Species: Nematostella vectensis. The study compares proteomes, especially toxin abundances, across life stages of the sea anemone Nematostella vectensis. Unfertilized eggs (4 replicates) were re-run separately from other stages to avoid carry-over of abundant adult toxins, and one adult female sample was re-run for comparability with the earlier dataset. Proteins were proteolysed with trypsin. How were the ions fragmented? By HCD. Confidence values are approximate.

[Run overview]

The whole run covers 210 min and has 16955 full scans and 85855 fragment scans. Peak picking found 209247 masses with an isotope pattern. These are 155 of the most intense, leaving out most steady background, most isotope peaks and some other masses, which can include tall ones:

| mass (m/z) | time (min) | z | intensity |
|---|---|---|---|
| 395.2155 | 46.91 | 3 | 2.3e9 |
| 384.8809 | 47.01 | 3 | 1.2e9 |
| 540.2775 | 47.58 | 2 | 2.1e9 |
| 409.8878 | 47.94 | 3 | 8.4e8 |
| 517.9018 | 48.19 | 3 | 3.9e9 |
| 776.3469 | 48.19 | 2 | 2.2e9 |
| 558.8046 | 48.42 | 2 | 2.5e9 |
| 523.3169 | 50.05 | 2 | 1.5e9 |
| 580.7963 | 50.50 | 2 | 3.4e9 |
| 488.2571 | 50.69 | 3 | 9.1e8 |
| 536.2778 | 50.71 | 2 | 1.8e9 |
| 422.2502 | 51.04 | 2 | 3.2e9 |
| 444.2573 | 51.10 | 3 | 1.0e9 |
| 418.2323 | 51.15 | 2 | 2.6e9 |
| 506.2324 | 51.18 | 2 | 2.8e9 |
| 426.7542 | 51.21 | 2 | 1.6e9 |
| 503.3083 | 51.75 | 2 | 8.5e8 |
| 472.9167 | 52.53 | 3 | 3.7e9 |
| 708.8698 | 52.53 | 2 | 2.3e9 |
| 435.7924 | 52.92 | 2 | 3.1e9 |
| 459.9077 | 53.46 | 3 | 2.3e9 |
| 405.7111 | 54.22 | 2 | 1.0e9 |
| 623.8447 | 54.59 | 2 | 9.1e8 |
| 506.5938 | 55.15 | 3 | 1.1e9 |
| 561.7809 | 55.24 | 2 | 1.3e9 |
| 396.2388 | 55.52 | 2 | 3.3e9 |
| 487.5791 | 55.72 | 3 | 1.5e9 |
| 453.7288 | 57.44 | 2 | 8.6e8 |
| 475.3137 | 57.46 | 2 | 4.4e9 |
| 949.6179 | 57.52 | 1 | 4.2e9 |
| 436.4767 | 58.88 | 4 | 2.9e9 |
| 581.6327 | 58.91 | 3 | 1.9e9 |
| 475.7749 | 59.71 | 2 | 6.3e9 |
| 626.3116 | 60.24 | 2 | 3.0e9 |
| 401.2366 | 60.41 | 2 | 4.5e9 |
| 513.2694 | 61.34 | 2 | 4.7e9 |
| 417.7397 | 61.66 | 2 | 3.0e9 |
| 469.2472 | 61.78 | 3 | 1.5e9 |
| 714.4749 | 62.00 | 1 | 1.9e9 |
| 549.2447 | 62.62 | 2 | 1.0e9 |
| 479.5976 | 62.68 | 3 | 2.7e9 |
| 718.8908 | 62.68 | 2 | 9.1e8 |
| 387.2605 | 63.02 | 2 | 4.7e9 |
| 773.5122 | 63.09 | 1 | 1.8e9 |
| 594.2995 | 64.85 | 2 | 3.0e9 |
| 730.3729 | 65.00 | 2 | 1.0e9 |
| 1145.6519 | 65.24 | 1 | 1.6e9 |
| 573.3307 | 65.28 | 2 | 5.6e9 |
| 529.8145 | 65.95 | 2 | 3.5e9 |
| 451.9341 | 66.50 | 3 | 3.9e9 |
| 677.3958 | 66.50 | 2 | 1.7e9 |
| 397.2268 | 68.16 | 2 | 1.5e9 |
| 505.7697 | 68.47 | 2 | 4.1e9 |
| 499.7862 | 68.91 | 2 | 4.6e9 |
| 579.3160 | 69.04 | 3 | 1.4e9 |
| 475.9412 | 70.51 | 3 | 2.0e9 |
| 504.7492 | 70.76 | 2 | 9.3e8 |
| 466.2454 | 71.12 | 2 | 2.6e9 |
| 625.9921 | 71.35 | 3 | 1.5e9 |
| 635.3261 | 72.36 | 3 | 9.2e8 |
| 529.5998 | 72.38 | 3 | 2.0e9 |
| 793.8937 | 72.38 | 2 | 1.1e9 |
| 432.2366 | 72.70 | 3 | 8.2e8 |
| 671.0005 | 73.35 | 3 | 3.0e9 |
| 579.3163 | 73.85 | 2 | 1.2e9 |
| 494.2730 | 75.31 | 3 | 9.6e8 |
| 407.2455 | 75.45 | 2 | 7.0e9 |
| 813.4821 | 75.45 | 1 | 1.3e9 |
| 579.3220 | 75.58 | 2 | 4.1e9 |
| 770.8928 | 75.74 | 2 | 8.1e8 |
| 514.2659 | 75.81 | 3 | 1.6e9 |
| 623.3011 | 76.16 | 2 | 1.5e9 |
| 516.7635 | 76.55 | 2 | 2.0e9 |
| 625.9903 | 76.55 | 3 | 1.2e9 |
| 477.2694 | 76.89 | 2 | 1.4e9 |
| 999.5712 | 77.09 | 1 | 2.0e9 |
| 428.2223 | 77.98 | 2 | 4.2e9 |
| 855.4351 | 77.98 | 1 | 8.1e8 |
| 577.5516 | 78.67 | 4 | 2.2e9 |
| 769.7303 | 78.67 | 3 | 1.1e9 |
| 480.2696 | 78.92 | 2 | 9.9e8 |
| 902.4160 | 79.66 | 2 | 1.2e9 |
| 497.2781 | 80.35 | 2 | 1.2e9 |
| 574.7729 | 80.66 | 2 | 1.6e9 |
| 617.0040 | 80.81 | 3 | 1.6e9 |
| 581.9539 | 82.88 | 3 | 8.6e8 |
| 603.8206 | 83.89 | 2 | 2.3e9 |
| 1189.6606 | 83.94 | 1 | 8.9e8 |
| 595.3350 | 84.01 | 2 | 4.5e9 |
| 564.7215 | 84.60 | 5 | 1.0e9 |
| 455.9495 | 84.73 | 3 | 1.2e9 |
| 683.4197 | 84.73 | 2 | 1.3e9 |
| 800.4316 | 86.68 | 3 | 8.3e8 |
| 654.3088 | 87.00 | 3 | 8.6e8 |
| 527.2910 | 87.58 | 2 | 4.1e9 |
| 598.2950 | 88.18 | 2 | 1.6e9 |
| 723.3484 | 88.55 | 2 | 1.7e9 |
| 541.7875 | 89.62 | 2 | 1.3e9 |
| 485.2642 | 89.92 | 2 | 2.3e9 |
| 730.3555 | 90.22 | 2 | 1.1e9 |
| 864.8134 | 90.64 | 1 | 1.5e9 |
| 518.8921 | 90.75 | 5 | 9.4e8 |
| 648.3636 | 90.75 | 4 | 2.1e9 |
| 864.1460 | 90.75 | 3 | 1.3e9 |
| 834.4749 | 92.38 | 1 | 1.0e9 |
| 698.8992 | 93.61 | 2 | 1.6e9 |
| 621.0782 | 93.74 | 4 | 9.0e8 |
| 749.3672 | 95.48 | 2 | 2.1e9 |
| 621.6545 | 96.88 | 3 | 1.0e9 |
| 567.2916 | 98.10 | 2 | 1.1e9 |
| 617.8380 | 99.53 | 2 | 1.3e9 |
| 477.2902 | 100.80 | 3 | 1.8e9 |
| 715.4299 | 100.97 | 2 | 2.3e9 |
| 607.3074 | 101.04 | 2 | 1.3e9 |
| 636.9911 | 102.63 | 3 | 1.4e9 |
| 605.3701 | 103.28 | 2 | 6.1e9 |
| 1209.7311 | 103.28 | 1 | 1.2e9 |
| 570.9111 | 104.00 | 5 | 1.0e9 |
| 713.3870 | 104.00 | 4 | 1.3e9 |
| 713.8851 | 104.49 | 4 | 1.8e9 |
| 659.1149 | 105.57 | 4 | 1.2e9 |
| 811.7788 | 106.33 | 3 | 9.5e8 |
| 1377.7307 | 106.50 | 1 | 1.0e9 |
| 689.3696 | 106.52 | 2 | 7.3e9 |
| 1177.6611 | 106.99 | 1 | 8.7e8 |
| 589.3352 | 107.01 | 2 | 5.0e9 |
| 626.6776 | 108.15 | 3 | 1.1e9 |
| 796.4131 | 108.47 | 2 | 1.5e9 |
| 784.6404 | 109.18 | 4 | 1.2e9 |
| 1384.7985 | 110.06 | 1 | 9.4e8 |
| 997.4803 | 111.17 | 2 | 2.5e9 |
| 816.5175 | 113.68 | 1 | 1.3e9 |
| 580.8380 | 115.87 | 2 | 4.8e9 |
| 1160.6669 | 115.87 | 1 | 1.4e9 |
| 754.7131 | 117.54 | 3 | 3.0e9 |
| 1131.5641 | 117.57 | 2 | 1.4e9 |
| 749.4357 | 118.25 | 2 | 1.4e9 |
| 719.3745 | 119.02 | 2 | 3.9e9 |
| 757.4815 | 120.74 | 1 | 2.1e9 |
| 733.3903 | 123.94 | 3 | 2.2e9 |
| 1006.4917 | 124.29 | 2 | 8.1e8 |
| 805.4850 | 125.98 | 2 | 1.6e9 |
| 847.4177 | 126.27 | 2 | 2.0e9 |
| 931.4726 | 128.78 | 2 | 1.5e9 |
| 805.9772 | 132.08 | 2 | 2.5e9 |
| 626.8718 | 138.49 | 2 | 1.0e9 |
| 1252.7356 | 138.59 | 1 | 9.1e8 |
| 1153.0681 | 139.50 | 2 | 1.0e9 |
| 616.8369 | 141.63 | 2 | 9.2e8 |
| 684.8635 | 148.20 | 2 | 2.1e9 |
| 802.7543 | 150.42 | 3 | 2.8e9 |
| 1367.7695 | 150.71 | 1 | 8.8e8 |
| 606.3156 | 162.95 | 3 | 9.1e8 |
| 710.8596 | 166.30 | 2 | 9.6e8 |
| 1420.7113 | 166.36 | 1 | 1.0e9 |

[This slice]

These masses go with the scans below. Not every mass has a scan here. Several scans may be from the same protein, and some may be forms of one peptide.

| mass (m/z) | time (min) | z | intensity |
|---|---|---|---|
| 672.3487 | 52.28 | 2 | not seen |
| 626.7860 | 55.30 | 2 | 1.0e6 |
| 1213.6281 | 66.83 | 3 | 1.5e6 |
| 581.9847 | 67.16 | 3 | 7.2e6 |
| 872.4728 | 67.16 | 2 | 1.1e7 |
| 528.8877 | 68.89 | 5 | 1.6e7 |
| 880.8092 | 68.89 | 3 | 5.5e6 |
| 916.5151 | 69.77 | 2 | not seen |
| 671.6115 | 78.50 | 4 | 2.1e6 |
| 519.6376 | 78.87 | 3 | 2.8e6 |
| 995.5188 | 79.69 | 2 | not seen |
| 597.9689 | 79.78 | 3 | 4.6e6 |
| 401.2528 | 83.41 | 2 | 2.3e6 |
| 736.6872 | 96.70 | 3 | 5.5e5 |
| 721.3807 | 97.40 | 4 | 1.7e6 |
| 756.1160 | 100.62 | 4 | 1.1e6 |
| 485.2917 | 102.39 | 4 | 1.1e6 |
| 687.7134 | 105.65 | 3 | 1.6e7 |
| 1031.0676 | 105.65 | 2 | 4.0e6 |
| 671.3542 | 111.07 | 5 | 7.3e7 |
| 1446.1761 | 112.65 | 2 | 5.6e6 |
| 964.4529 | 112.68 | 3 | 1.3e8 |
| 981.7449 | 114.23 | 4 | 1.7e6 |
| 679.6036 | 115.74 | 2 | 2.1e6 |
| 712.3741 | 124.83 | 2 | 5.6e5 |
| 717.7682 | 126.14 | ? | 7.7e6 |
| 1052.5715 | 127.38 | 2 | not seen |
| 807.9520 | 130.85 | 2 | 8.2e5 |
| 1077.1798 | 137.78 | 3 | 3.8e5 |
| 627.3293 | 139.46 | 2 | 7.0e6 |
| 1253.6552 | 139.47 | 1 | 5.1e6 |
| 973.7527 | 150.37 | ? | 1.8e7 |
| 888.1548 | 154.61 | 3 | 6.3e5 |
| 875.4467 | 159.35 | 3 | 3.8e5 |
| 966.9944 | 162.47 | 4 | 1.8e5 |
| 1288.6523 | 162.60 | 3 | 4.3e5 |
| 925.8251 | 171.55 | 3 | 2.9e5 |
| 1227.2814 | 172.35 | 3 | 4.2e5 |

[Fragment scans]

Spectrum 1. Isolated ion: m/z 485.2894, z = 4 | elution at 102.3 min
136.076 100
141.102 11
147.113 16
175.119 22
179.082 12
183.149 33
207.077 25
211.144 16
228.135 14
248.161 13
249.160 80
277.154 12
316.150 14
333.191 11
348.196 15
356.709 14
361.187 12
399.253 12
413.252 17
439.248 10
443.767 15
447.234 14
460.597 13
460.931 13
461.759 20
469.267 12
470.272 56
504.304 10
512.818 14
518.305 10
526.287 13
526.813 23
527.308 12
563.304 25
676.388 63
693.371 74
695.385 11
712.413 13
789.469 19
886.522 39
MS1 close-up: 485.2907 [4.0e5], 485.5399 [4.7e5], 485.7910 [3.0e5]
Possible identities:
- KK[+57.0215]GGIGNINIPILSDLTK (prob. 30%)
- K[+57.0215]KGGIGNINIPILSDLTK (prob. 20%)
- [+57.0215]-KKGGIGNINIPILSDLTK (prob. 20%)
Source protein: thioredoxin-dependent peroxiredoxin (NEMVEDRAFT_v1g198315, A7RK73), if the peptide is right
Labelled peaks under the best match: y1 147.113 | int GGI 228.135 | y2 248.161 | int LSD 316.150 | b7-17(2+) 348.196 | b7(2+) 356.709 | b8(2+) 413.252 | y8(2+) 443.767 | b9-17(2+) 461.759 | b9(2+) 470.272 | b10-17(2+) 518.305 | int PILSD 526.287 | b10(2+) 526.813 | y5 563.304 | y6 676.388 | b7-17 695.385 | b7 712.413 | y7 789.469 | y8 886.522

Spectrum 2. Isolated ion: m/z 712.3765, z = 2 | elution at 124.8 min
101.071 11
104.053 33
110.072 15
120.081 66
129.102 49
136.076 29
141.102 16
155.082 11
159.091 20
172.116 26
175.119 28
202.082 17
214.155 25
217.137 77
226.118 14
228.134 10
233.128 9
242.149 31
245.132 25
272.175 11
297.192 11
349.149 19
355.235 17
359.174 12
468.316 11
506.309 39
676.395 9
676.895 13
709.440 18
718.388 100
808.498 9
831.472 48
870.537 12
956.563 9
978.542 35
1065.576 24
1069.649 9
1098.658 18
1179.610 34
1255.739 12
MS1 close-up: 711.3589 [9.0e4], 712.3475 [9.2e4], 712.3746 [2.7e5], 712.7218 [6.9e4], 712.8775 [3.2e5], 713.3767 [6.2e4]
Possible identities:
- MLNSFLPDAFLR (prob. 99%)
Source protein: Dynactin subunit 1 (NEMVEDRAFT_v1g81224, A7RGS4)
Labelled peaks: immonium M 104.053 | immonium F 120.081 | y1 175.119 | int NS 202.082 | a2 217.137 | int LN 228.134 | b2 245.132 | int NSF 349.149 | b3 359.174 | y4 506.309 | y6 718.388 | y7 831.472 | y8 978.542 | y9 1065.576 | y10 1179.610

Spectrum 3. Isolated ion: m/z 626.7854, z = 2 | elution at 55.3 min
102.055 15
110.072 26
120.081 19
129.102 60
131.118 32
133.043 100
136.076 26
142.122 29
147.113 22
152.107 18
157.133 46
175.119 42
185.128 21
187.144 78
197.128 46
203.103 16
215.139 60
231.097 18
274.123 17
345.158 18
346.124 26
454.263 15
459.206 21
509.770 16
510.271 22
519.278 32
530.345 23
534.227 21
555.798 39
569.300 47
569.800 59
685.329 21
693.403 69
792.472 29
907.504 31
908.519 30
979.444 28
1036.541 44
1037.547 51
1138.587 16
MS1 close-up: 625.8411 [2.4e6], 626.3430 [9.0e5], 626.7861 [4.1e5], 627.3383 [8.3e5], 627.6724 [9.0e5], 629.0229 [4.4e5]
Possible identities:
- LC[+57.0215]SGSWDNSVK (prob. 35%)
Source protein: Uncharacterized protein (NEMVEDRAFT_v1g36376, A7RNL8), if the peptide is right
Labelled peaks: y1-18 129.102 | immonium C(cam) 133.043 | y1 147.113 | b2 274.123 | y9 979.444
Probably mixed in: LTEDVYNKLR, charge 2, m/z 625.84; its peaks: y1 175.119 | b2 215.139 | b4 459.206 | y4 530.345 | y5 693.403 | y6 792.472 | y7 907.504 | y8 1036.541

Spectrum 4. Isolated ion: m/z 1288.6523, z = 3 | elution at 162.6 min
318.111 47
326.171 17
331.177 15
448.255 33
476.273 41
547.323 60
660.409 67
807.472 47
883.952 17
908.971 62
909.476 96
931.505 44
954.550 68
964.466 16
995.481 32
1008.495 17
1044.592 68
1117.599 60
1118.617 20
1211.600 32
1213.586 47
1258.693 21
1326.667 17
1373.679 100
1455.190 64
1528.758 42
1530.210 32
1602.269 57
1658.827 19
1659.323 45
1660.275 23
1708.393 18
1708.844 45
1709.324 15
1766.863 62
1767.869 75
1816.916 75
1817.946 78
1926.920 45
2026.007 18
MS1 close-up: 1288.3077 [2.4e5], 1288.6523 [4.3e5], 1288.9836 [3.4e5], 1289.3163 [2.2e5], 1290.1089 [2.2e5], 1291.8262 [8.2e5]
Possible identities:
- GKYVVLFFYPLDFTFVC[+57.0215]PTEIIAFSDRVDEFK isolated at M+1 (prob. 90%)
Source protein: thioredoxin-dependent peroxiredoxin (NEMVEDRAFT_v1g198315, A7RK73)
Labelled peaks: int PLD 326.171 | b3-18 331.177 | b4 448.255 | b5 547.323 | b6 660.409 | b7 807.472 | y15(2+) 883.952 | b8 954.550 | y8 995.481 | b9 1117.599 | y10 1213.586 | y11 1326.667 | y23(2+) 1373.679 | y24(2+) 1455.190 | y25(2+) 1528.758 | y26(2+) 1602.269 | y27(2+) 1658.827 | y27(2+) M+1 1659.323 | y15 1766.863 | y15 M+1 1767.869 | y16 1926.920 | y17 2026.007

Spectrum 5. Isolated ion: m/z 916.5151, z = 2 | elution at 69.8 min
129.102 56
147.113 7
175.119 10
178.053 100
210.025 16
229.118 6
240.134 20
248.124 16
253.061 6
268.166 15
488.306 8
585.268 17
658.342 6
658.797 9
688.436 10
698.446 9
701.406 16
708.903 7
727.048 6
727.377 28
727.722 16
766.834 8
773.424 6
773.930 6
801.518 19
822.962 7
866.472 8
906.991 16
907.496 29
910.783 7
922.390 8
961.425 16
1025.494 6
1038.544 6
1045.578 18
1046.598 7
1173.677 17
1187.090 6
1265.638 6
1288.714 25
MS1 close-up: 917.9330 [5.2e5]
Possible identities:
- VSVEKDKEDITISLVR isolated at M+1 (prob. 99%)
Source protein: Centromere/kinetochore protein zw10 homolog (NEMVEDRAFT_v1g247122, A7SSG2)
Labelled peaks: y1 175.119 | b3-18 268.166 | b6 658.342 | y6 688.436 | y12(2+) 708.903 | y13(2+) 773.424 | y13(2+) M+1 773.930 | y7 801.518 | y14(2+) 822.962 | y15(2+) 866.472 | precursor-18(2+) 906.991 | precursor-17(2+) 907.496 | y9 1045.578 | y10 1173.677 | y11 1288.714

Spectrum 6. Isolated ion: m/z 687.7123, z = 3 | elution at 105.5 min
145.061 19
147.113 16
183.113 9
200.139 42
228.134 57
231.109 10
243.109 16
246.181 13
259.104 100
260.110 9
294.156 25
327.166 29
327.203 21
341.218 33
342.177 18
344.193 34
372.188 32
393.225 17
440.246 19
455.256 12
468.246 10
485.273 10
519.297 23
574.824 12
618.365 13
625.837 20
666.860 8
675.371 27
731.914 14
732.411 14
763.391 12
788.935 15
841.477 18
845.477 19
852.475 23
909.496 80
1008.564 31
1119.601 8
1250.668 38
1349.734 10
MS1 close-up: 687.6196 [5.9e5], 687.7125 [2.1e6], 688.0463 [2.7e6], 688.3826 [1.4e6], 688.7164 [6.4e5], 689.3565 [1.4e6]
Possible identities:
- SGNILNLVNQVGPHVC[+57.0215]IVK (prob. 99%)
Source protein: Uridine 5'-monophosphate synthase (NEMVEDRAFT_v1g81583, A7RH78)
Labelled peaks: b2 145.061 | y1 147.113 | int NI-28 200.139 | int NI 228.134 | a3 231.109 | int NQ 243.109 | y2 246.181 | b3 259.104 | int NLV 327.203 | int NIL 341.218 | int VNQ 342.177 | a4 344.193 | b4 372.188 | y8(2+) 455.256 | b5-17 468.246 | b5 485.273 | y4 519.297 | y5 618.365 | y11(2+) 625.837 | y12-17(2+) 666.860 | y12(2+) 675.371 | y13(2+) 731.914 | y13(2+) M+1 732.411 | y14(2+) 788.935 | y15(2+) 845.477 | y7 852.475 | y8 909.496 | y9 1008.564 | y10-17 1119.601 | y11 1250.668 | y12 1349.734

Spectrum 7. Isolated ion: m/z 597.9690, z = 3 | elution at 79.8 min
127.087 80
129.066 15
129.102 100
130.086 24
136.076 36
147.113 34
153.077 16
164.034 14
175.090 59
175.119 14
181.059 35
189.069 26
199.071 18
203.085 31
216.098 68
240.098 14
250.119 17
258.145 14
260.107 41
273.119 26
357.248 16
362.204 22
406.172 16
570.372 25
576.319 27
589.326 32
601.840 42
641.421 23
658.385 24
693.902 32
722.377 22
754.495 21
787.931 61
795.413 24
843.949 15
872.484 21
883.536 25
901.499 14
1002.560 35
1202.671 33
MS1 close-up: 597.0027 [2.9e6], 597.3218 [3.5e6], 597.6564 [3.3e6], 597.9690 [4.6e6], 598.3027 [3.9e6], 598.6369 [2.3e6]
Possible identities:
- AMEQMNGFELAGRPLK (prob. 90%)
Source protein: RRM domain-containing protein (NEMVEDRAFT_v1g216000, A7SQW0)
Labelled peaks: y1-18 129.102 | y1-17 130.086 | y1 147.113 | a2 175.090 | b2 203.085 | y3 357.248 | y5 570.372 | y13-17(2+) 722.377 | y7 754.495 | y14(2+) 795.413 | y8 883.536

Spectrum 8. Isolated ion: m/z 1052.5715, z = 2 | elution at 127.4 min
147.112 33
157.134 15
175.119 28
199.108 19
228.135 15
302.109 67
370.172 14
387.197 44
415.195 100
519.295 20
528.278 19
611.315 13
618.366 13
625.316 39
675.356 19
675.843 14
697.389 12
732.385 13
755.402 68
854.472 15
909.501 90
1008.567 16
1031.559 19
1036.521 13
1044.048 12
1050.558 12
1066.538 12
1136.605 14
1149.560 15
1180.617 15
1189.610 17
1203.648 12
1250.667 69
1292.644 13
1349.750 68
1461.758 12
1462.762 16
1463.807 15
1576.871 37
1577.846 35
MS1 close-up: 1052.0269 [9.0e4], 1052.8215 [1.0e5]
Compared with scan 6, the neutral mass is about 43.01 Da heavier. The peaks in common include that scan's y1, y4, y5, y8, y9, y11 and y12. Moved by the same mass: scan 6's b3 to 302.109, b4 to 415.195, b5 to 528.278.
Possible identities:
- [+43.0058]-SGNILNLVNQVGPHVC[+57.0215]IVK (prob. 85%)
Source protein: Uridine 5'-monophosphate synthase (NEMVEDRAFT_v1g81583, A7RH78)
Labelled peaks: y1 147.112 | int NI 228.135 | b3 302.109 | a4 387.197 | b4 415.195 | y4 519.295 | b5 528.278 | y5 618.366 | b7 755.402 | b8 854.472 | y8 909.501 | y9 1008.567 | precursor-17(2+) 1044.048 | y10 1136.605 | y11 1250.667 | y12 1349.750 | y14 1576.871

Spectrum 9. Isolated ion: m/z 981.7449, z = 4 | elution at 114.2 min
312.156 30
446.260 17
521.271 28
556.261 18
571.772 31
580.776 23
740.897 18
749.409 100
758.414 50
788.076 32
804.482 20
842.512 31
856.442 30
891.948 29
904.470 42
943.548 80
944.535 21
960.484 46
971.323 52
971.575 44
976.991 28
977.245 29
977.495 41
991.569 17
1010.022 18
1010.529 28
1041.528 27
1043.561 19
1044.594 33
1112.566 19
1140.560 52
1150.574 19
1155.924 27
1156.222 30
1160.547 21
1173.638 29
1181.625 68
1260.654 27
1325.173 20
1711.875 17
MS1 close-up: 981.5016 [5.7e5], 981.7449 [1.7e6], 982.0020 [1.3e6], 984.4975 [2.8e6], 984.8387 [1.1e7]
Possible identities:
- DTIKPNMMQTLEGTPVFVHAGPFANIAHGNSSILADK isolated at M+2 (prob. 90%)
Source protein: C-1-tetrahydrofolate synthase, cytoplasmic (NEMVEDRAFT_v1g158170, A7RG51)
Labelled peaks: b3-18 312.156 | y4 446.260 | y10(2+) 521.271 | b10-18(2+) 571.772 | b10(2+) 580.776 | y23(3+) 788.076 | y17(2+) 856.442 | y18(2+) 891.948 | y9 904.470 | y19(2+) 960.484 | precursor-17(4+) 976.991 | precursor-17(4+) M+1 977.245 | precursor-17(4+) M+2 977.495 | y20(2+) 1010.022 | y20(2+) M+1 1010.529 | y10 1041.528 | y11 1112.566 | b10 1160.547 | y23(2+) 1181.625 | y25(2+) 1260.654 | y26(2+) 1325.173 | y17 1711.875

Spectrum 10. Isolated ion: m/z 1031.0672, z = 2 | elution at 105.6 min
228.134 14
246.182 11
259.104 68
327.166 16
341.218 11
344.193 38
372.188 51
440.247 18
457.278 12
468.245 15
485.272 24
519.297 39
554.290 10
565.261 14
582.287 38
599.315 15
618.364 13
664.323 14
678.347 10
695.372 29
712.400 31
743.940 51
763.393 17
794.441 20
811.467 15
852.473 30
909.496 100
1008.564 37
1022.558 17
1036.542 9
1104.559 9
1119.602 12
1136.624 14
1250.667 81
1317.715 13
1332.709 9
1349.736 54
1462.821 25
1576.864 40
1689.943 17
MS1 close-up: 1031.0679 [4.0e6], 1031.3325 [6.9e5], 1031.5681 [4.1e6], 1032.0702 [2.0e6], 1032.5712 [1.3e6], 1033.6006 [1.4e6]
The same neutral mass as scan 6, at another charge and at about the same time. Recurring here: scan 6's y2, y4, y5, y7, y8, y9, y11 and y12.
Possible identities:
- SGNILNLVNQVGPHVC[+57.0215]IVK (prob. 99%)
Source protein: Uridine 5'-monophosphate synthase (NEMVEDRAFT_v1g81583, A7RH78)
Labelled peaks: int NI 228.134 | y2 246.182 | b3 259.104 | int NIL 341.218 | a4 344.193 | b4 372.188 | a5 457.278 | b5-17 468.245 | b5 485.272 | y4 519.297 | b6-17 582.287 | b6 599.315 | y5 618.364 | b7-17 695.372 | b7 712.400 | b8-17 794.441 | b8 811.467 | y7 852.473 | y8 909.496 | y9 1008.564 | precursor-17(2+) 1022.558 | b10-17 1036.542 | y10-17 1119.602 | y10 1136.624 | y11 1250.667 | y12-17 1332.709 | y12 1349.736 | y13 1462.821 | y14 1576.864 | y15 1689.943

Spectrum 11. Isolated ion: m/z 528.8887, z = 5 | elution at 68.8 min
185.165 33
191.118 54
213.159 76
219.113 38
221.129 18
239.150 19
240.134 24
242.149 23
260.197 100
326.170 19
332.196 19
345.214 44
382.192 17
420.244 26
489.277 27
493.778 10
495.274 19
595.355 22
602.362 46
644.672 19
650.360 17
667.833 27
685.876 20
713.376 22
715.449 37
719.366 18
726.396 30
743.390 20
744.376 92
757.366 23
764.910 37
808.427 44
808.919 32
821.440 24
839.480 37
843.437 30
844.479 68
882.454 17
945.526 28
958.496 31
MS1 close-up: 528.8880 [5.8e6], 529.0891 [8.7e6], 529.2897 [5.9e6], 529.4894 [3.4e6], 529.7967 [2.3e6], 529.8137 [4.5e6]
Possible identities:
- TAIQKPAPAFSGTAVNKHGEFIDLK (prob. 90%)
Source protein: thioredoxin-dependent peroxiredoxin (NEMVEDRAFT_v1g198315, A7RK73)
Labelled peaks: int APA 240.134 | y2 260.197 | y11(2+) 650.360 | y12(2+) 685.876 | y14(2+) 764.910 | y15(2+) 808.427 | y7 821.440 | y8 958.496

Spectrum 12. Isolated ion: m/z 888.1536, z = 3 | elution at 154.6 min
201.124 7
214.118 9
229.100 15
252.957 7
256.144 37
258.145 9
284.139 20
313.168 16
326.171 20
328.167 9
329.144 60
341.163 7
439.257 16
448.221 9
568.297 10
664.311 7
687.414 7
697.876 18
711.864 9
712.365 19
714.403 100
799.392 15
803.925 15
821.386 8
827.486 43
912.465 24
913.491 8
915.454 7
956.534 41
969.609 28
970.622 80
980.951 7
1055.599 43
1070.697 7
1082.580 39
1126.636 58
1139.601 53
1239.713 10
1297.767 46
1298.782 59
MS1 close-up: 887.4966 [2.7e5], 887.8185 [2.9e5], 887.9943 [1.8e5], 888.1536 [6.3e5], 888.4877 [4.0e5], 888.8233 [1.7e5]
Possible identities: not identified

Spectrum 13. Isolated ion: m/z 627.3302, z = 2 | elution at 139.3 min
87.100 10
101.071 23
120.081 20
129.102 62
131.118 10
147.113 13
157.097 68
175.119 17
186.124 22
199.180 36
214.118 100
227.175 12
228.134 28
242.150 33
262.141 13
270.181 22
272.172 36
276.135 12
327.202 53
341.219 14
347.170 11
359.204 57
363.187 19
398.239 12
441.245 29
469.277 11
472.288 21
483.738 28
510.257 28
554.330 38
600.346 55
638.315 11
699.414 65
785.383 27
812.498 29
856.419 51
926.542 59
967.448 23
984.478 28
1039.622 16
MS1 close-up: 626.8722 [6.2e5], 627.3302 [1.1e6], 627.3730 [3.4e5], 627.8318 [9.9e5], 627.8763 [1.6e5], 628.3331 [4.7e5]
Possible identities:
- [+43.0058]-LIQAFQFTDK (prob. 90%)
Source protein: thioredoxin-dependent peroxiredoxin (NEMVEDRAFT_v1g198315, A7RK73)
Labelled peaks: immonium Q 101.071 | immonium F 120.081 | a1 129.102 | y1 147.113 | b1 157.097 | y2 262.141 | b2 270.181 | int QAF 347.170 | y3 363.187 | b3 398.239 | b4 469.277 | y8-18(2+) 483.738 | y4 510.257 | y5 638.315 | y6 785.383 | y7 856.419 | y8-17 967.448 | y8 984.478

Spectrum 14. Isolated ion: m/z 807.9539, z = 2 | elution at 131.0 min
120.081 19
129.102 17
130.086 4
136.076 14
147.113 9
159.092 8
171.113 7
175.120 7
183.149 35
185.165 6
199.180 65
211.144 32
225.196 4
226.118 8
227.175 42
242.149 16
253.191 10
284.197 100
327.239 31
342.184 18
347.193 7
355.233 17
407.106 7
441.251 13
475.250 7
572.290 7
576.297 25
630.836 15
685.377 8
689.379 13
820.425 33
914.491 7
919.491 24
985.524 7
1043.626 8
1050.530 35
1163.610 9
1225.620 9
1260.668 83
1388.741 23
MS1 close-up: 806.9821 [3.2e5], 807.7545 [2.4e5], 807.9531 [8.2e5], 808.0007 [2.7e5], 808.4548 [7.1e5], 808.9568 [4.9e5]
Possible identities:
- LLGAPIMVMLTQAEK (prob. 99%)
Source protein: RRM domain-containing protein (NEMVEDRAFT_v1g216000, A7SQW0)
Labelled peaks: y1-18 129.102 | y1-17 130.086 | y1 147.113 | int LG 171.113 | int PI-28 183.149 | a2 199.180 | int PI 211.144 | int GAP 226.118 | b2 227.175 | int LGA 242.149 | b3 284.197 | a4 327.239 | int PIM 342.184 | y3 347.193 | b4 355.233 | int PIMV 441.251 | y4 475.250 | int PIMVM 572.290 | y5 576.297 | y11(2+) 630.836 | int PIMVML 685.377 | y6 689.379 | y7 820.425 | y8 919.491 | y9 1050.530 | y10 1163.610 | y11 1260.668

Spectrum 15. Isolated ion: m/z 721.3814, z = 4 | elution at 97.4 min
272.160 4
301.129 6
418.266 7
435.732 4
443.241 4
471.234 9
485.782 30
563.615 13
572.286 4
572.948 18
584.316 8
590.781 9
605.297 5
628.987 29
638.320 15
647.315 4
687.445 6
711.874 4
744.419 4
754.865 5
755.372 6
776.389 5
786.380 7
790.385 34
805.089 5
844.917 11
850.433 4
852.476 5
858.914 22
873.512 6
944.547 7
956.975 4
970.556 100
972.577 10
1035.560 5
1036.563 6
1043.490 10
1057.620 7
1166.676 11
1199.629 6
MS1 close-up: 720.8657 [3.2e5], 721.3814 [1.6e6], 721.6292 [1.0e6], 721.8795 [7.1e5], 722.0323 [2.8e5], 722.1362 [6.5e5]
Possible identities:
- GIYHISDWAHITNAHPVPGEGVITGLK (prob. 99%)
Source protein: Uridine 5'-monophosphate synthase (NEMVEDRAFT_v1g81583, A7RH78)
Labelled peaks: int ITG 272.160 | int YH 301.129 | y4 418.266 | a4 443.241 | b4 471.234 | y10(2+) 485.782 | b15(3+) 572.948 | b5 584.316 | b10(2+) 590.781 | b16(3+) 605.297 | b17(3+) 638.320 | b11(2+) 647.315 | y7 687.445 | b13(2+) 754.865 | b13(2+) M+1 755.372 | b7 786.380 | b14(2+) 790.385 | b15(2+) 858.914 | y9 873.512 | b17(2+) 956.975 | y10 970.556 | b9 1043.490 | y12 1166.676

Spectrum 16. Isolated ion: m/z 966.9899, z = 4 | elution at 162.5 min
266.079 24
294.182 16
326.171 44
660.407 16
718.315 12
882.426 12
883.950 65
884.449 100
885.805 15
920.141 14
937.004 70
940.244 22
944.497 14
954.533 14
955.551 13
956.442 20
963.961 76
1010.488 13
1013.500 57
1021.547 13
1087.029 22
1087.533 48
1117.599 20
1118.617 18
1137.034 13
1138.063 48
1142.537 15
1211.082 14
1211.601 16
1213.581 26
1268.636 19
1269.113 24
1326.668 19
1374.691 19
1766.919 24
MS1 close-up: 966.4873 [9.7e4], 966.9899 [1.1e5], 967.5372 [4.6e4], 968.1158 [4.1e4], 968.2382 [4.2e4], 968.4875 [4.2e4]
Possible identities:
- GKYVVLFFYPLDFTFVC[+57.0215]PTEIIAFSDRVDEFK isolated at M+2 (prob. 90%)
Source protein: thioredoxin-dependent peroxiredoxin (NEMVEDRAFT_v1g198315, A7RK73)
Labelled peaks: y2 294.182 | int PLD 326.171 | b6 660.407 | y15(2+) 883.950 | y15(2+) M+1 884.449 | b8 954.533 | y16(2+) 963.961 | y17(2+) 1013.500 | y18(2+) 1087.029 | y18(2+) M+1 1087.533 | b9 1117.599 | y9 1142.537 | y20(2+) 1211.082 | y10 1213.581 | y11 1326.668 | y15 1766.919

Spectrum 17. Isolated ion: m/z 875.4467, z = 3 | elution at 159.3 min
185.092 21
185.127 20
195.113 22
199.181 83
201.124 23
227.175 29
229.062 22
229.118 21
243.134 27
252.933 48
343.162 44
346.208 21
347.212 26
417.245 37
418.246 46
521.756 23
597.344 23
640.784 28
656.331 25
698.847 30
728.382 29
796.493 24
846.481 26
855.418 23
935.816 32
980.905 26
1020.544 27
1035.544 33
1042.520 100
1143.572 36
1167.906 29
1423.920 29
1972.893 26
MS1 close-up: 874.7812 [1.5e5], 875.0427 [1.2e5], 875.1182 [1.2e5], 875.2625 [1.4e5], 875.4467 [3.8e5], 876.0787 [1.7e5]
Possible identities:
- IIEVLEVLC[+57.0215]TYFTPSQDNSGLPK isolated at M+1 (prob. 60%)
Source protein: Centromere/kinetochore protein zw10 homolog (NEMVEDRAFT_v1g247122, A7SSG2), if the peptide is right
Labelled peaks: a2 199.181 | b2 227.175 | y10(2+) 521.756 | y6-18 597.344 | b7 796.493 | y10 1042.520 | y11 1143.572

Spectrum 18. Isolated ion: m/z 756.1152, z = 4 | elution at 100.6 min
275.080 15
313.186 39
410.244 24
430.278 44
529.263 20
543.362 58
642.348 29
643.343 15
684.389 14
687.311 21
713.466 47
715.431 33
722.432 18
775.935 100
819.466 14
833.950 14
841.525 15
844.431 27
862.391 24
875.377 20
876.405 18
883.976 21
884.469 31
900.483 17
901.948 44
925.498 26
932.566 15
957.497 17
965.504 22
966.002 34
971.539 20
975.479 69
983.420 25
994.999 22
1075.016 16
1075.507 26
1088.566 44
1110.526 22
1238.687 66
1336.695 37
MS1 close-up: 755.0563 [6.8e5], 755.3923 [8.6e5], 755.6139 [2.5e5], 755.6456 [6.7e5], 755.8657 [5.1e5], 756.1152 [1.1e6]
Possible identities:
- AINC[+57.0215]EVIAC[+57.0215]SVDSEYSHLAWTNVPRK isolated at M+2 (prob. 90%)
Source protein: thioredoxin-dependent peroxiredoxin (NEMVEDRAFT_v1g198315, A7RK73)
Labelled peaks: b6 687.311 | y14(2+) 844.431 | y15(2+) 901.948 | y8 971.539 | y17(2+) 994.999 | y18(2+) 1075.016 | y19(2+) 1110.526

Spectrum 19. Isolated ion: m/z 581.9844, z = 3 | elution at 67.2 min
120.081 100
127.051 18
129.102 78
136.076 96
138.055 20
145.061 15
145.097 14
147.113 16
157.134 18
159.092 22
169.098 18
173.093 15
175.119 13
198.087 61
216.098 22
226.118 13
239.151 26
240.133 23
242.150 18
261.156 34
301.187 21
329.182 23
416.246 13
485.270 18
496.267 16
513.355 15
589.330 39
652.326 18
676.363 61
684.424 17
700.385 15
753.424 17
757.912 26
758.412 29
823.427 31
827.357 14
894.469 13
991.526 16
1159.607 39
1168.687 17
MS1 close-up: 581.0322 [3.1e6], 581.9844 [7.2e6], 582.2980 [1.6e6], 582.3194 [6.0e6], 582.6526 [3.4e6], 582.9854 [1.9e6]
Possible identities:
- [+43.0058]-TAIQKPAPAFSGTAVNK (prob. 90%)
Source protein: thioredoxin-dependent peroxiredoxin (NEMVEDRAFT_v1g198315, A7RK73)
Labelled peaks: immonium F 120.081 | y1-18 129.102 | b1 145.061 | int TA-28 145.097 | y1 147.113 | int PA 169.098 | int TA 173.093 | b2-18 198.087 | b2 216.098 | int APA 240.133 | int IQ 242.150 | y2 261.156 | a3 301.187 | b3 329.182 | y10(2+) 496.267 | y6 589.330 | y7 676.363 | b7 753.424 | y8 823.427 | y9 894.469 | y10 991.526 | y12 1159.607

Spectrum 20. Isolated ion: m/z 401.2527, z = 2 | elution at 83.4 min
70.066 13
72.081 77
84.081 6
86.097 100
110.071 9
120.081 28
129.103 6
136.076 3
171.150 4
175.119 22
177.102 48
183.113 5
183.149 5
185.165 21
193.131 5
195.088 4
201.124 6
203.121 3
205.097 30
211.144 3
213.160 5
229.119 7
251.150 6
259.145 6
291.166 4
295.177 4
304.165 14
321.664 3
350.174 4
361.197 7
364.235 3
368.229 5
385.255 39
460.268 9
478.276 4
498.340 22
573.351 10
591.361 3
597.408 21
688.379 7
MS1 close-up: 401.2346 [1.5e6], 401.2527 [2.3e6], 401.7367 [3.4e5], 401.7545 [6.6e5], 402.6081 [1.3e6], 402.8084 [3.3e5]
Possible identities:
- GFVIPIR (prob. 85%)
Source protein: C-1-tetrahydrofolate synthase, cytoplasmic (NEMVEDRAFT_v1g158170, A7RG51)
Labelled peaks: immonium P 70.066 | immonium V 72.081 | immonium L/I 86.097 | immonium F 120.081 | y1 175.119 | a2 177.102 | int IP-28 183.149 | int VI-28 185.165 | b2 205.097 | int IP 211.144 | int VI 213.160 | b3 304.165 | y3-17 368.229 | y3 385.255 | y4 498.340 | y5 597.408

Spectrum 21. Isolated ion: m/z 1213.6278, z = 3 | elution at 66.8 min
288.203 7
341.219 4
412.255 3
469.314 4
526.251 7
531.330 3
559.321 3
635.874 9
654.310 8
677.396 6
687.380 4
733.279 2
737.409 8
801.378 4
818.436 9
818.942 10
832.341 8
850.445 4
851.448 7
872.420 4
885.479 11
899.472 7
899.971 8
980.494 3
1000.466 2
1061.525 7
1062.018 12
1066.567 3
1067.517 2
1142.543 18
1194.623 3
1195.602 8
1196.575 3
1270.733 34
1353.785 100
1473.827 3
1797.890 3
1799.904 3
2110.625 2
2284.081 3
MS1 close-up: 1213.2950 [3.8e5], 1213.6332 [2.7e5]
Possible identities: no reliable match

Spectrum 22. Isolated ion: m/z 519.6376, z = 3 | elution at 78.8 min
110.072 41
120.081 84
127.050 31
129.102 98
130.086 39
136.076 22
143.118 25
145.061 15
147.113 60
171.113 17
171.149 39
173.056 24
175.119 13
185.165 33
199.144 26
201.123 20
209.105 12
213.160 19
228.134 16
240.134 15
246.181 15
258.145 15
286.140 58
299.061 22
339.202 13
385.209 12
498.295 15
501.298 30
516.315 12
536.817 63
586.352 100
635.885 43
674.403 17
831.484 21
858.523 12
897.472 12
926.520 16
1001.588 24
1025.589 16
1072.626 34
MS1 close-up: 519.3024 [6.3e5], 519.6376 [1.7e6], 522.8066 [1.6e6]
Possible identities:
- GDIVVAGIGRPQFVK isolated at M+1 (prob. 99%)
Source protein: C-1-tetrahydrofolate synthase, cytoplasmic (NEMVEDRAFT_v1g158170, A7RG51)
Labelled peaks: immonium F 120.081 | y1-18 129.102 | y1-17 130.086 | int VA-28 143.118 | a2 145.061 | y1 147.113 | int VA 171.113 | int VV-28 171.149 | b2 173.056 | int IV-28 185.165 | int VV 199.144 | int IV 213.160 | int VAG 228.134 | y2 246.181 | a3 258.145 | b3 286.140 | b4 385.209 | y9(2+) 501.298 | y10(2+) 536.817 | y11(2+) 586.352 | y12(2+) 635.885 | y7 831.484 | y9 1001.588 | y10 1072.626

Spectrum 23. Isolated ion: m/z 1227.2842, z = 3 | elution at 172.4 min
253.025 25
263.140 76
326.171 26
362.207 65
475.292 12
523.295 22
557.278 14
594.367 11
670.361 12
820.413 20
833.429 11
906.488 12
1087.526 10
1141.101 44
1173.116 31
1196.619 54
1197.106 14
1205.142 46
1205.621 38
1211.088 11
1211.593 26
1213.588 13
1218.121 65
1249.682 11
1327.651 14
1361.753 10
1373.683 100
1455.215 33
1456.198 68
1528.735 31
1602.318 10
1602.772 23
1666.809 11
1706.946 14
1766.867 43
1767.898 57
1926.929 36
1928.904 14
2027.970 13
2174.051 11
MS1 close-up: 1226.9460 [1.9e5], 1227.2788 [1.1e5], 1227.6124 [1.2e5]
Possible identities:
- YVVLFFYPLDFTFVC[+57.0215]PTEIIAFSDRVDEFK isolated at M+2 (prob. 90%)
Source protein: thioredoxin-dependent peroxiredoxin (NEMVEDRAFT_v1g198315, A7RK73)
Labelled peaks: b2 263.140 | int PLD 326.171 | b3 362.207 | b4 475.292 | y20(2+) 1211.088 | y20(2+) M+1 1211.593 | y10 1213.588 | y23(2+) 1373.683 | y24(2+) 1455.215 | y25(2+) 1528.735 | y15 1766.867 | y16 1926.929

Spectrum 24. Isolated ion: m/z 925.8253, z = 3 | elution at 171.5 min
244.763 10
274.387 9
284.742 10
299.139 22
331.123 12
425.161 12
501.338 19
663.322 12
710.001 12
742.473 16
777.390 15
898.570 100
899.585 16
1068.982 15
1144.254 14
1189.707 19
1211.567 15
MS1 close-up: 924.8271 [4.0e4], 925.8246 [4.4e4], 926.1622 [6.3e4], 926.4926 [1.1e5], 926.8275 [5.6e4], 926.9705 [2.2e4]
Possible identities:
- EYALLGNYDTALVYYQGVLQQILK (prob. 60%)
Source protein: Katanin p60 ATPase-containing subunit A1 (KATNA1, A7RMS0), if the peptide is right
Labelled peaks: y4 501.338 | y6 742.473 | y8 898.570 | y10 1189.707 | b11 1211.567

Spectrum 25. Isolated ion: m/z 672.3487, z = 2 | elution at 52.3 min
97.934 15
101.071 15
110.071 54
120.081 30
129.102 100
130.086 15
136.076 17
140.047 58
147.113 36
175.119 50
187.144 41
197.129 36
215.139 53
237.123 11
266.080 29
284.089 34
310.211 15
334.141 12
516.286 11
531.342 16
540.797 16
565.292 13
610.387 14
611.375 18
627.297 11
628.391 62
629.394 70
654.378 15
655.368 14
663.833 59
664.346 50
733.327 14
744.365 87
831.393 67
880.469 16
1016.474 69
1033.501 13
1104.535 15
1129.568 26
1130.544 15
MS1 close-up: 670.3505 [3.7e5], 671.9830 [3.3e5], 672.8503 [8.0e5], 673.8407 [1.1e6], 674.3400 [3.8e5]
Possible identities:
- ITIGQSPTEQNR (prob. 90%)
Source protein: C-1-tetrahydrofolate synthase, cytoplasmic (NEMVEDRAFT_v1g158170, A7RG51)
Labelled peaks: immonium Q 101.071 | y1 175.119 | a2 187.144 | b2-18 197.129 | b2 215.139 | b3-18 310.211 | y10(2+) 565.292 | precursor-17(2+) 663.833 | y6 744.365 | y7 831.393 | y9 1016.474 | y10 1129.568

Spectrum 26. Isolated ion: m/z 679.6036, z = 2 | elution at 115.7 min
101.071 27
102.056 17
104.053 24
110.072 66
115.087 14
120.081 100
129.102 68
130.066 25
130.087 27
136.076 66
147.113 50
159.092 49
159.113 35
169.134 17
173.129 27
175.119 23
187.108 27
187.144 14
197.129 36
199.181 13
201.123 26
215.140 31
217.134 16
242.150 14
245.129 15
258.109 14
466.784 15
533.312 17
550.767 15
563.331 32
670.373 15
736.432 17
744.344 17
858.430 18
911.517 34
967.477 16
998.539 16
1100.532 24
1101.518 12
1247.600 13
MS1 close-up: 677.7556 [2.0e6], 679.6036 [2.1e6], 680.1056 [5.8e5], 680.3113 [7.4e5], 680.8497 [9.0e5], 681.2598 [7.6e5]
Possible identities: none found

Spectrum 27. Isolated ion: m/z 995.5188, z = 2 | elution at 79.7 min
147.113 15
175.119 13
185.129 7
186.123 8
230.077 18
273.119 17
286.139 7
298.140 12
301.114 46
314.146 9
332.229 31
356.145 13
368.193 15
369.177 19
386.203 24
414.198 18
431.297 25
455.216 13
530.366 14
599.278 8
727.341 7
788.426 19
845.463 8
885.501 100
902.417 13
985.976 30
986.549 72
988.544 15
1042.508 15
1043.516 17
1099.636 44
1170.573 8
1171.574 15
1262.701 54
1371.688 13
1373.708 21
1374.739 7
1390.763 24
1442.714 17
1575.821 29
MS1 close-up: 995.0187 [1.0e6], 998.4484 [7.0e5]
Possible identities:
- GGDALGQQYLTPEEVVGKK isolated at M+1 (prob. 99%)
Source protein: Uridine 5'-monophosphate synthase (NEMVEDRAFT_v1g81583, A7RH78)
Labelled peaks: y1 147.113 | int AL 185.129 | int GK 186.123 | b3 230.077 | a4 273.119 | b4 301.114 | int GQQ 314.146 | y3 332.229 | int PEE 356.145 | a5 386.203 | b5 414.198 | y4 431.297 | int PEEV 455.216 | y5 530.366 | b7 599.278 | b8 727.341 | y14(2+) 788.426 | y8 885.501 | y9 986.549 | y10 1099.636 | y11 1262.701 | y12 1390.763

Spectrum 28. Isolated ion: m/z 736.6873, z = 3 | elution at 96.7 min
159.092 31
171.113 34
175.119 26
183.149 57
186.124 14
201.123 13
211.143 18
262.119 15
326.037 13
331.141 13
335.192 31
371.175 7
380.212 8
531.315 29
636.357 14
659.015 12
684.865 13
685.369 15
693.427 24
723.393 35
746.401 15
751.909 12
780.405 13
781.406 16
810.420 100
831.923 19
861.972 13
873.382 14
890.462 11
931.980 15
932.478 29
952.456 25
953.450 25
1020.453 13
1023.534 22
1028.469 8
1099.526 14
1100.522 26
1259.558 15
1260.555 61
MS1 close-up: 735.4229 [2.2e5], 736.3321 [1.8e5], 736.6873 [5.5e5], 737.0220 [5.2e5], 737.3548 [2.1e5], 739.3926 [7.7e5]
Possible identities:
- AVATEC[+57.0215]GTTFFNVSSSTLTSK (prob. 90%)
Source protein: Katanin p60 ATPase-containing subunit A1 (KATNA1, A7RMS0)
Labelled peaks: y3-18(2+) 159.092 | b2 171.113 | y3 335.192 | y5-18 531.315 | y6 636.357 | y7 723.393 | y8 810.420 | b9-18 873.382 | b10-18 1020.453 | y10 1023.534

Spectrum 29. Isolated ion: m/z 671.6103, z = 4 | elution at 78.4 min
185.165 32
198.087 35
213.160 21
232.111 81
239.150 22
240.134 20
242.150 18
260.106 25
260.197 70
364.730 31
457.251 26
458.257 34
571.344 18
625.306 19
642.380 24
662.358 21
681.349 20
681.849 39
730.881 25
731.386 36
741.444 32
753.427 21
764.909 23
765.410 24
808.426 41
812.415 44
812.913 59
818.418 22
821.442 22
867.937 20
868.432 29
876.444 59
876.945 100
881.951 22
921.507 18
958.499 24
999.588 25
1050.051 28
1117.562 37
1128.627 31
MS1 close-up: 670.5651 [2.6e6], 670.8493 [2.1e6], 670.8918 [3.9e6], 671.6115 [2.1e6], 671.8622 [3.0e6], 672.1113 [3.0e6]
Possible identities:
- [+43.0058]-TAIQKPAPAFSGTAVNKHGEFIDLK (prob. 35%)
Source protein: thioredoxin-dependent peroxiredoxin (NEMVEDRAFT_v1g198315, A7RK73), if the peptide is right
Labelled peaks: b2-18 198.087 | int APA 240.134 | y2 260.197 | b7 753.427 | y14(2+) 764.909 | y14(2+) M+1 765.410 | y15(2+) 808.426 | y7 821.442 | y16(2+) 881.951 | b9 921.507 | y8 958.499 | y20(2+) 1050.051

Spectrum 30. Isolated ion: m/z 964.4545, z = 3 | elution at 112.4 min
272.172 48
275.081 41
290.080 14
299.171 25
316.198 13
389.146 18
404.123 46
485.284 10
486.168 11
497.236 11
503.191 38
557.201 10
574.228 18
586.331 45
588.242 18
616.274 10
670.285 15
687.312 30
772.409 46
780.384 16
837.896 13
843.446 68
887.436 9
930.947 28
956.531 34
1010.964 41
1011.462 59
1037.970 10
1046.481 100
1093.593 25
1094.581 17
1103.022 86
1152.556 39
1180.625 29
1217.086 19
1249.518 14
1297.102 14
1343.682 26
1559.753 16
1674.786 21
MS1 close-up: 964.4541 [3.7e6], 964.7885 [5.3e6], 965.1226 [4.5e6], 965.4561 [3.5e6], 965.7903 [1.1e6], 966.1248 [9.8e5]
Possible identities:
- AINC[+57.0215]EVIAC[+57.0215]SVDSEYSHLAWTNVPR (prob. 99%)
Source protein: thioredoxin-dependent peroxiredoxin (NEMVEDRAFT_v1g198315, A7RK73)
Labelled peaks: y2 272.172 | int NC[+57.0215] 275.081 | int C[+57.0215]E 290.080 | b3 299.171 | int C[+57.0215]EV 389.146 | int NC[+57.0215]E 404.123 | y4 485.284 | int NC[+57.0215]EV 503.191 | y5 586.331 | b5 588.242 | b6-17 670.285 | b6 687.312 | y6 772.409 | y13(2+) 780.384 | y14(2+) 837.896 | y7 843.446 | y15(2+) 887.436 | y16(2+) 930.947 | y8 956.531 | y17(2+) 1010.964 | y17(2+) M+1 1011.462 | y18-17(2+) 1037.970 | y18(2+) 1046.481 | y9 1093.593 | y19(2+) 1103.022 | y20(2+) 1152.556 | y10 1180.625 | y21(2+) 1217.086 | y22(2+) 1297.102 | y11 1343.682 | y13 1559.753 | y14 1674.786

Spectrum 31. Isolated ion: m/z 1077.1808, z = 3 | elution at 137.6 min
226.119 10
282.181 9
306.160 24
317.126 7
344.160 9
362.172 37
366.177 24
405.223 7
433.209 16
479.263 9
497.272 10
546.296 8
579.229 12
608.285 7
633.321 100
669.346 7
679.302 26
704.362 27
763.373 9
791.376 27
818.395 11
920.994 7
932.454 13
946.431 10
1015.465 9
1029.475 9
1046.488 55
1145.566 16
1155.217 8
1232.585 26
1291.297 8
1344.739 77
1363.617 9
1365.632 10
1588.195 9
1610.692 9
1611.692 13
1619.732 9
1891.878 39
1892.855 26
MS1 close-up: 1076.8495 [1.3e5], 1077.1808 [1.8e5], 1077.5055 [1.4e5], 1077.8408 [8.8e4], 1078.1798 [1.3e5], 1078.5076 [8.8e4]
Possible identities:
- FDVIC[+57.0215]GVPYTALPIASC[+57.0215]MSVNNNAPMVMR isolated at M+2 (prob. 99%)
Source protein: Uridine 5'-monophosphate synthase (NEMVEDRAFT_v1g81583, A7RH78)
Labelled peaks: int ALP 282.181 | y2 306.160 | int C[+57.0215]GV 317.126 | b3-18 344.160 | b3 362.172 | y3 405.223 | int PYTA 433.209 | int PYTAL 546.296 | y11-17(2+) 608.285 | y5 633.321 | y6 704.362 | b7 791.376 | y7 818.395 | y8 932.454 | y17(2+) 946.431 | y9-17 1029.475 | y9 1046.488 | y10 1145.566 | y11 1232.585 | y12 1363.617 | y14 1610.692 | y14 M+1 1611.692 | y17 1891.878

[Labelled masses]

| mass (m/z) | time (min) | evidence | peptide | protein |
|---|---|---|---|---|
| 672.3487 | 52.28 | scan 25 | ITIGQSPTEQNR | C-1-tetrahydrofolate synthase, cytoplasmic (A7RG51) |
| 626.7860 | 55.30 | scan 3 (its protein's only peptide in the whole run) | LC[+57.0215]SGSWDNSVK (only a guess) | Uncharacterized protein (A7RNL8), if the peptide is right (rests on one peptide) |
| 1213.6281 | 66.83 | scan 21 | unassigned | - |
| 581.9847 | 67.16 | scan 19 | [+43.0058]-TAIQKPAPAFSGTAVNK | thioredoxin-dependent peroxiredoxin (A7RK73) |
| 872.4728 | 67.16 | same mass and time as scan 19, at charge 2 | [+43.0058]-TAIQKPAPAFSGTAVNK | thioredoxin-dependent peroxiredoxin (A7RK73) |
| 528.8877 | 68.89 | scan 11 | TAIQKPAPAFSGTAVNKHGEFIDLK | thioredoxin-dependent peroxiredoxin (A7RK73) |
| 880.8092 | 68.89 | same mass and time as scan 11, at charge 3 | TAIQKPAPAFSGTAVNKHGEFIDLK | thioredoxin-dependent peroxiredoxin (A7RK73) |
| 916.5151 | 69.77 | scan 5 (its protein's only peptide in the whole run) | VSVEKDKEDITISLVR isolated at M+1 | Centromere/kinetochore protein zw10 homolog (A7SSG2) (rests on one peptide) |
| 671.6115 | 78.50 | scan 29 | [+43.0058]-TAIQKPAPAFSGTAVNKHGEFIDLK (only a guess) | thioredoxin-dependent peroxiredoxin (A7RK73), if the peptide is right |
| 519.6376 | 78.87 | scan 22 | GDIVVAGIGRPQFVK isolated at M+1 | C-1-tetrahydrofolate synthase, cytoplasmic (A7RG51) |
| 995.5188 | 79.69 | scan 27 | GGDALGQQYLTPEEVVGKK isolated at M+1 | Uridine 5'-monophosphate synthase (A7RH78) |
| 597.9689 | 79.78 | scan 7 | AMEQMNGFELAGRPLK | RRM domain-containing protein (A7SQW0) |
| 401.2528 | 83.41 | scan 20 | GFVIPIR | C-1-tetrahydrofolate synthase, cytoplasmic (A7RG51) |
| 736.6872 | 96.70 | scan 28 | AVATEC[+57.0215]GTTFFNVSSSTLTSK | KATNA1 |
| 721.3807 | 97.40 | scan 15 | GIYHISDWAHITNAHPVPGEGVITGLK | Uridine 5'-monophosphate synthase (A7RH78) |
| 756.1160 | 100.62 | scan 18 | AINC[+57.0215]EVIAC[+57.0215]SVDSEYSHLAWTNVPRK isolated at M+2 | thioredoxin-dependent peroxiredoxin (A7RK73) |
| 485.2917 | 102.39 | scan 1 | KK[+57.0215]GGIGNINIPILSDLTK (only a guess) | thioredoxin-dependent peroxiredoxin (A7RK73), if the peptide is right |
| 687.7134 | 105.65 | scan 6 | SGNILNLVNQVGPHVC[+57.0215]IVK | Uridine 5'-monophosphate synthase (A7RH78) |
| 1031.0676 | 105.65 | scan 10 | SGNILNLVNQVGPHVC[+57.0215]IVK | Uridine 5'-monophosphate synthase (A7RH78) |
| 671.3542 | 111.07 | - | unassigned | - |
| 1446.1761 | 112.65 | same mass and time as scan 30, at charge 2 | AINC[+57.0215]EVIAC[+57.0215]SVDSEYSHLAWTNVPR | thioredoxin-dependent peroxiredoxin (A7RK73) |
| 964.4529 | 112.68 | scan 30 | AINC[+57.0215]EVIAC[+57.0215]SVDSEYSHLAWTNVPR | thioredoxin-dependent peroxiredoxin (A7RK73) |
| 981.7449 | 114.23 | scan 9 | DTIKPNMMQTLEGTPVFVHAGPFANIAHGNSSILADK isolated at M+2 | C-1-tetrahydrofolate synthase, cytoplasmic (A7RG51) |
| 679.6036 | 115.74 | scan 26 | unassigned | - |
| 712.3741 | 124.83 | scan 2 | MLNSFLPDAFLR | Dynactin subunit 1 (A7RGS4) |
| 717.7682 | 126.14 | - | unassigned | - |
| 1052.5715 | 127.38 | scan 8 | [+43.0058]-SGNILNLVNQVGPHVC[+57.0215]IVK | Uridine 5'-monophosphate synthase (A7RH78) |
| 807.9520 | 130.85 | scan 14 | LLGAPIMVMLTQAEK | RRM domain-containing protein (A7SQW0) |
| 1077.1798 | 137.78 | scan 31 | FDVIC[+57.0215]GVPYTALPIASC[+57.0215]MSVNNNAPMVMR isolated at M+2 | Uridine 5'-monophosphate synthase (A7RH78) |
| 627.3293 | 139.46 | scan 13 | [+43.0058]-LIQAFQFTDK | thioredoxin-dependent peroxiredoxin (A7RK73) |
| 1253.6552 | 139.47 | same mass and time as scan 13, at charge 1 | [+43.0058]-LIQAFQFTDK | thioredoxin-dependent peroxiredoxin (A7RK73) |
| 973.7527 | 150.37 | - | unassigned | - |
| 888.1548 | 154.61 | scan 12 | unassigned | - |
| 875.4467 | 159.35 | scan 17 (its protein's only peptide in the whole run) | IIEVLEVLC[+57.0215]TYFTPSQDNSGLPK isolated at M+1 (uncertain) | Centromere/kinetochore protein zw10 homolog (A7SSG2), if the peptide is right (rests on one peptide) |
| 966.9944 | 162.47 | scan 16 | GKYVVLFFYPLDFTFVC[+57.0215]PTEIIAFSDRVDEFK isolated at M+2 | thioredoxin-dependent peroxiredoxin (A7RK73) |
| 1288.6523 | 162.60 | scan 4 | GKYVVLFFYPLDFTFVC[+57.0215]PTEIIAFSDRVDEFK isolated at M+1 | thioredoxin-dependent peroxiredoxin (A7RK73) |
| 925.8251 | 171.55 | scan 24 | EYALLGNYDTALVYYQGVLQQILK (uncertain) | KATNA1, if the peptide is right |
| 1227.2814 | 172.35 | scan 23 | YVVLFFYPLDFTFVC[+57.0215]PTEIIAFSDRVDEFK isolated at M+2 | thioredoxin-dependent peroxiredoxin (A7RK73) |

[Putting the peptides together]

- Scans 4, 11, 13, 16, 18, 19, 23 and 30: 7 peptides of thioredoxin-dependent peroxiredoxin (NEMVEDRAFT_v1g198315, A7RK73). These scans cover residues 4-28, 34-91 and 157-166 of its 196 residues. Scans 1 and 29 may belong here too.
- Scans 6, 8, 10, 15, 27 and 31: 4 peptides of Uridine 5'-monophosphate synthase (NEMVEDRAFT_v1g81583, A7RH78). These scans cover residues 66-94, 257-275, 323-349 and 418-436 of its 474 residues.
- Scans 7 and 14: 2 peptides of RRM domain-containing protein (NEMVEDRAFT_v1g216000, A7SQW0). These scans cover residues 184-198 and 272-287 of its 468 residues.
- Scans 9, 20, 22 and 25: 4 peptides of C-1-tetrahydrofolate synthase, cytoplasmic (NEMVEDRAFT_v1g158170, A7RG51). These scans cover residues 210-224, 545-556, 618-654 and 885-891 of its 937 residues.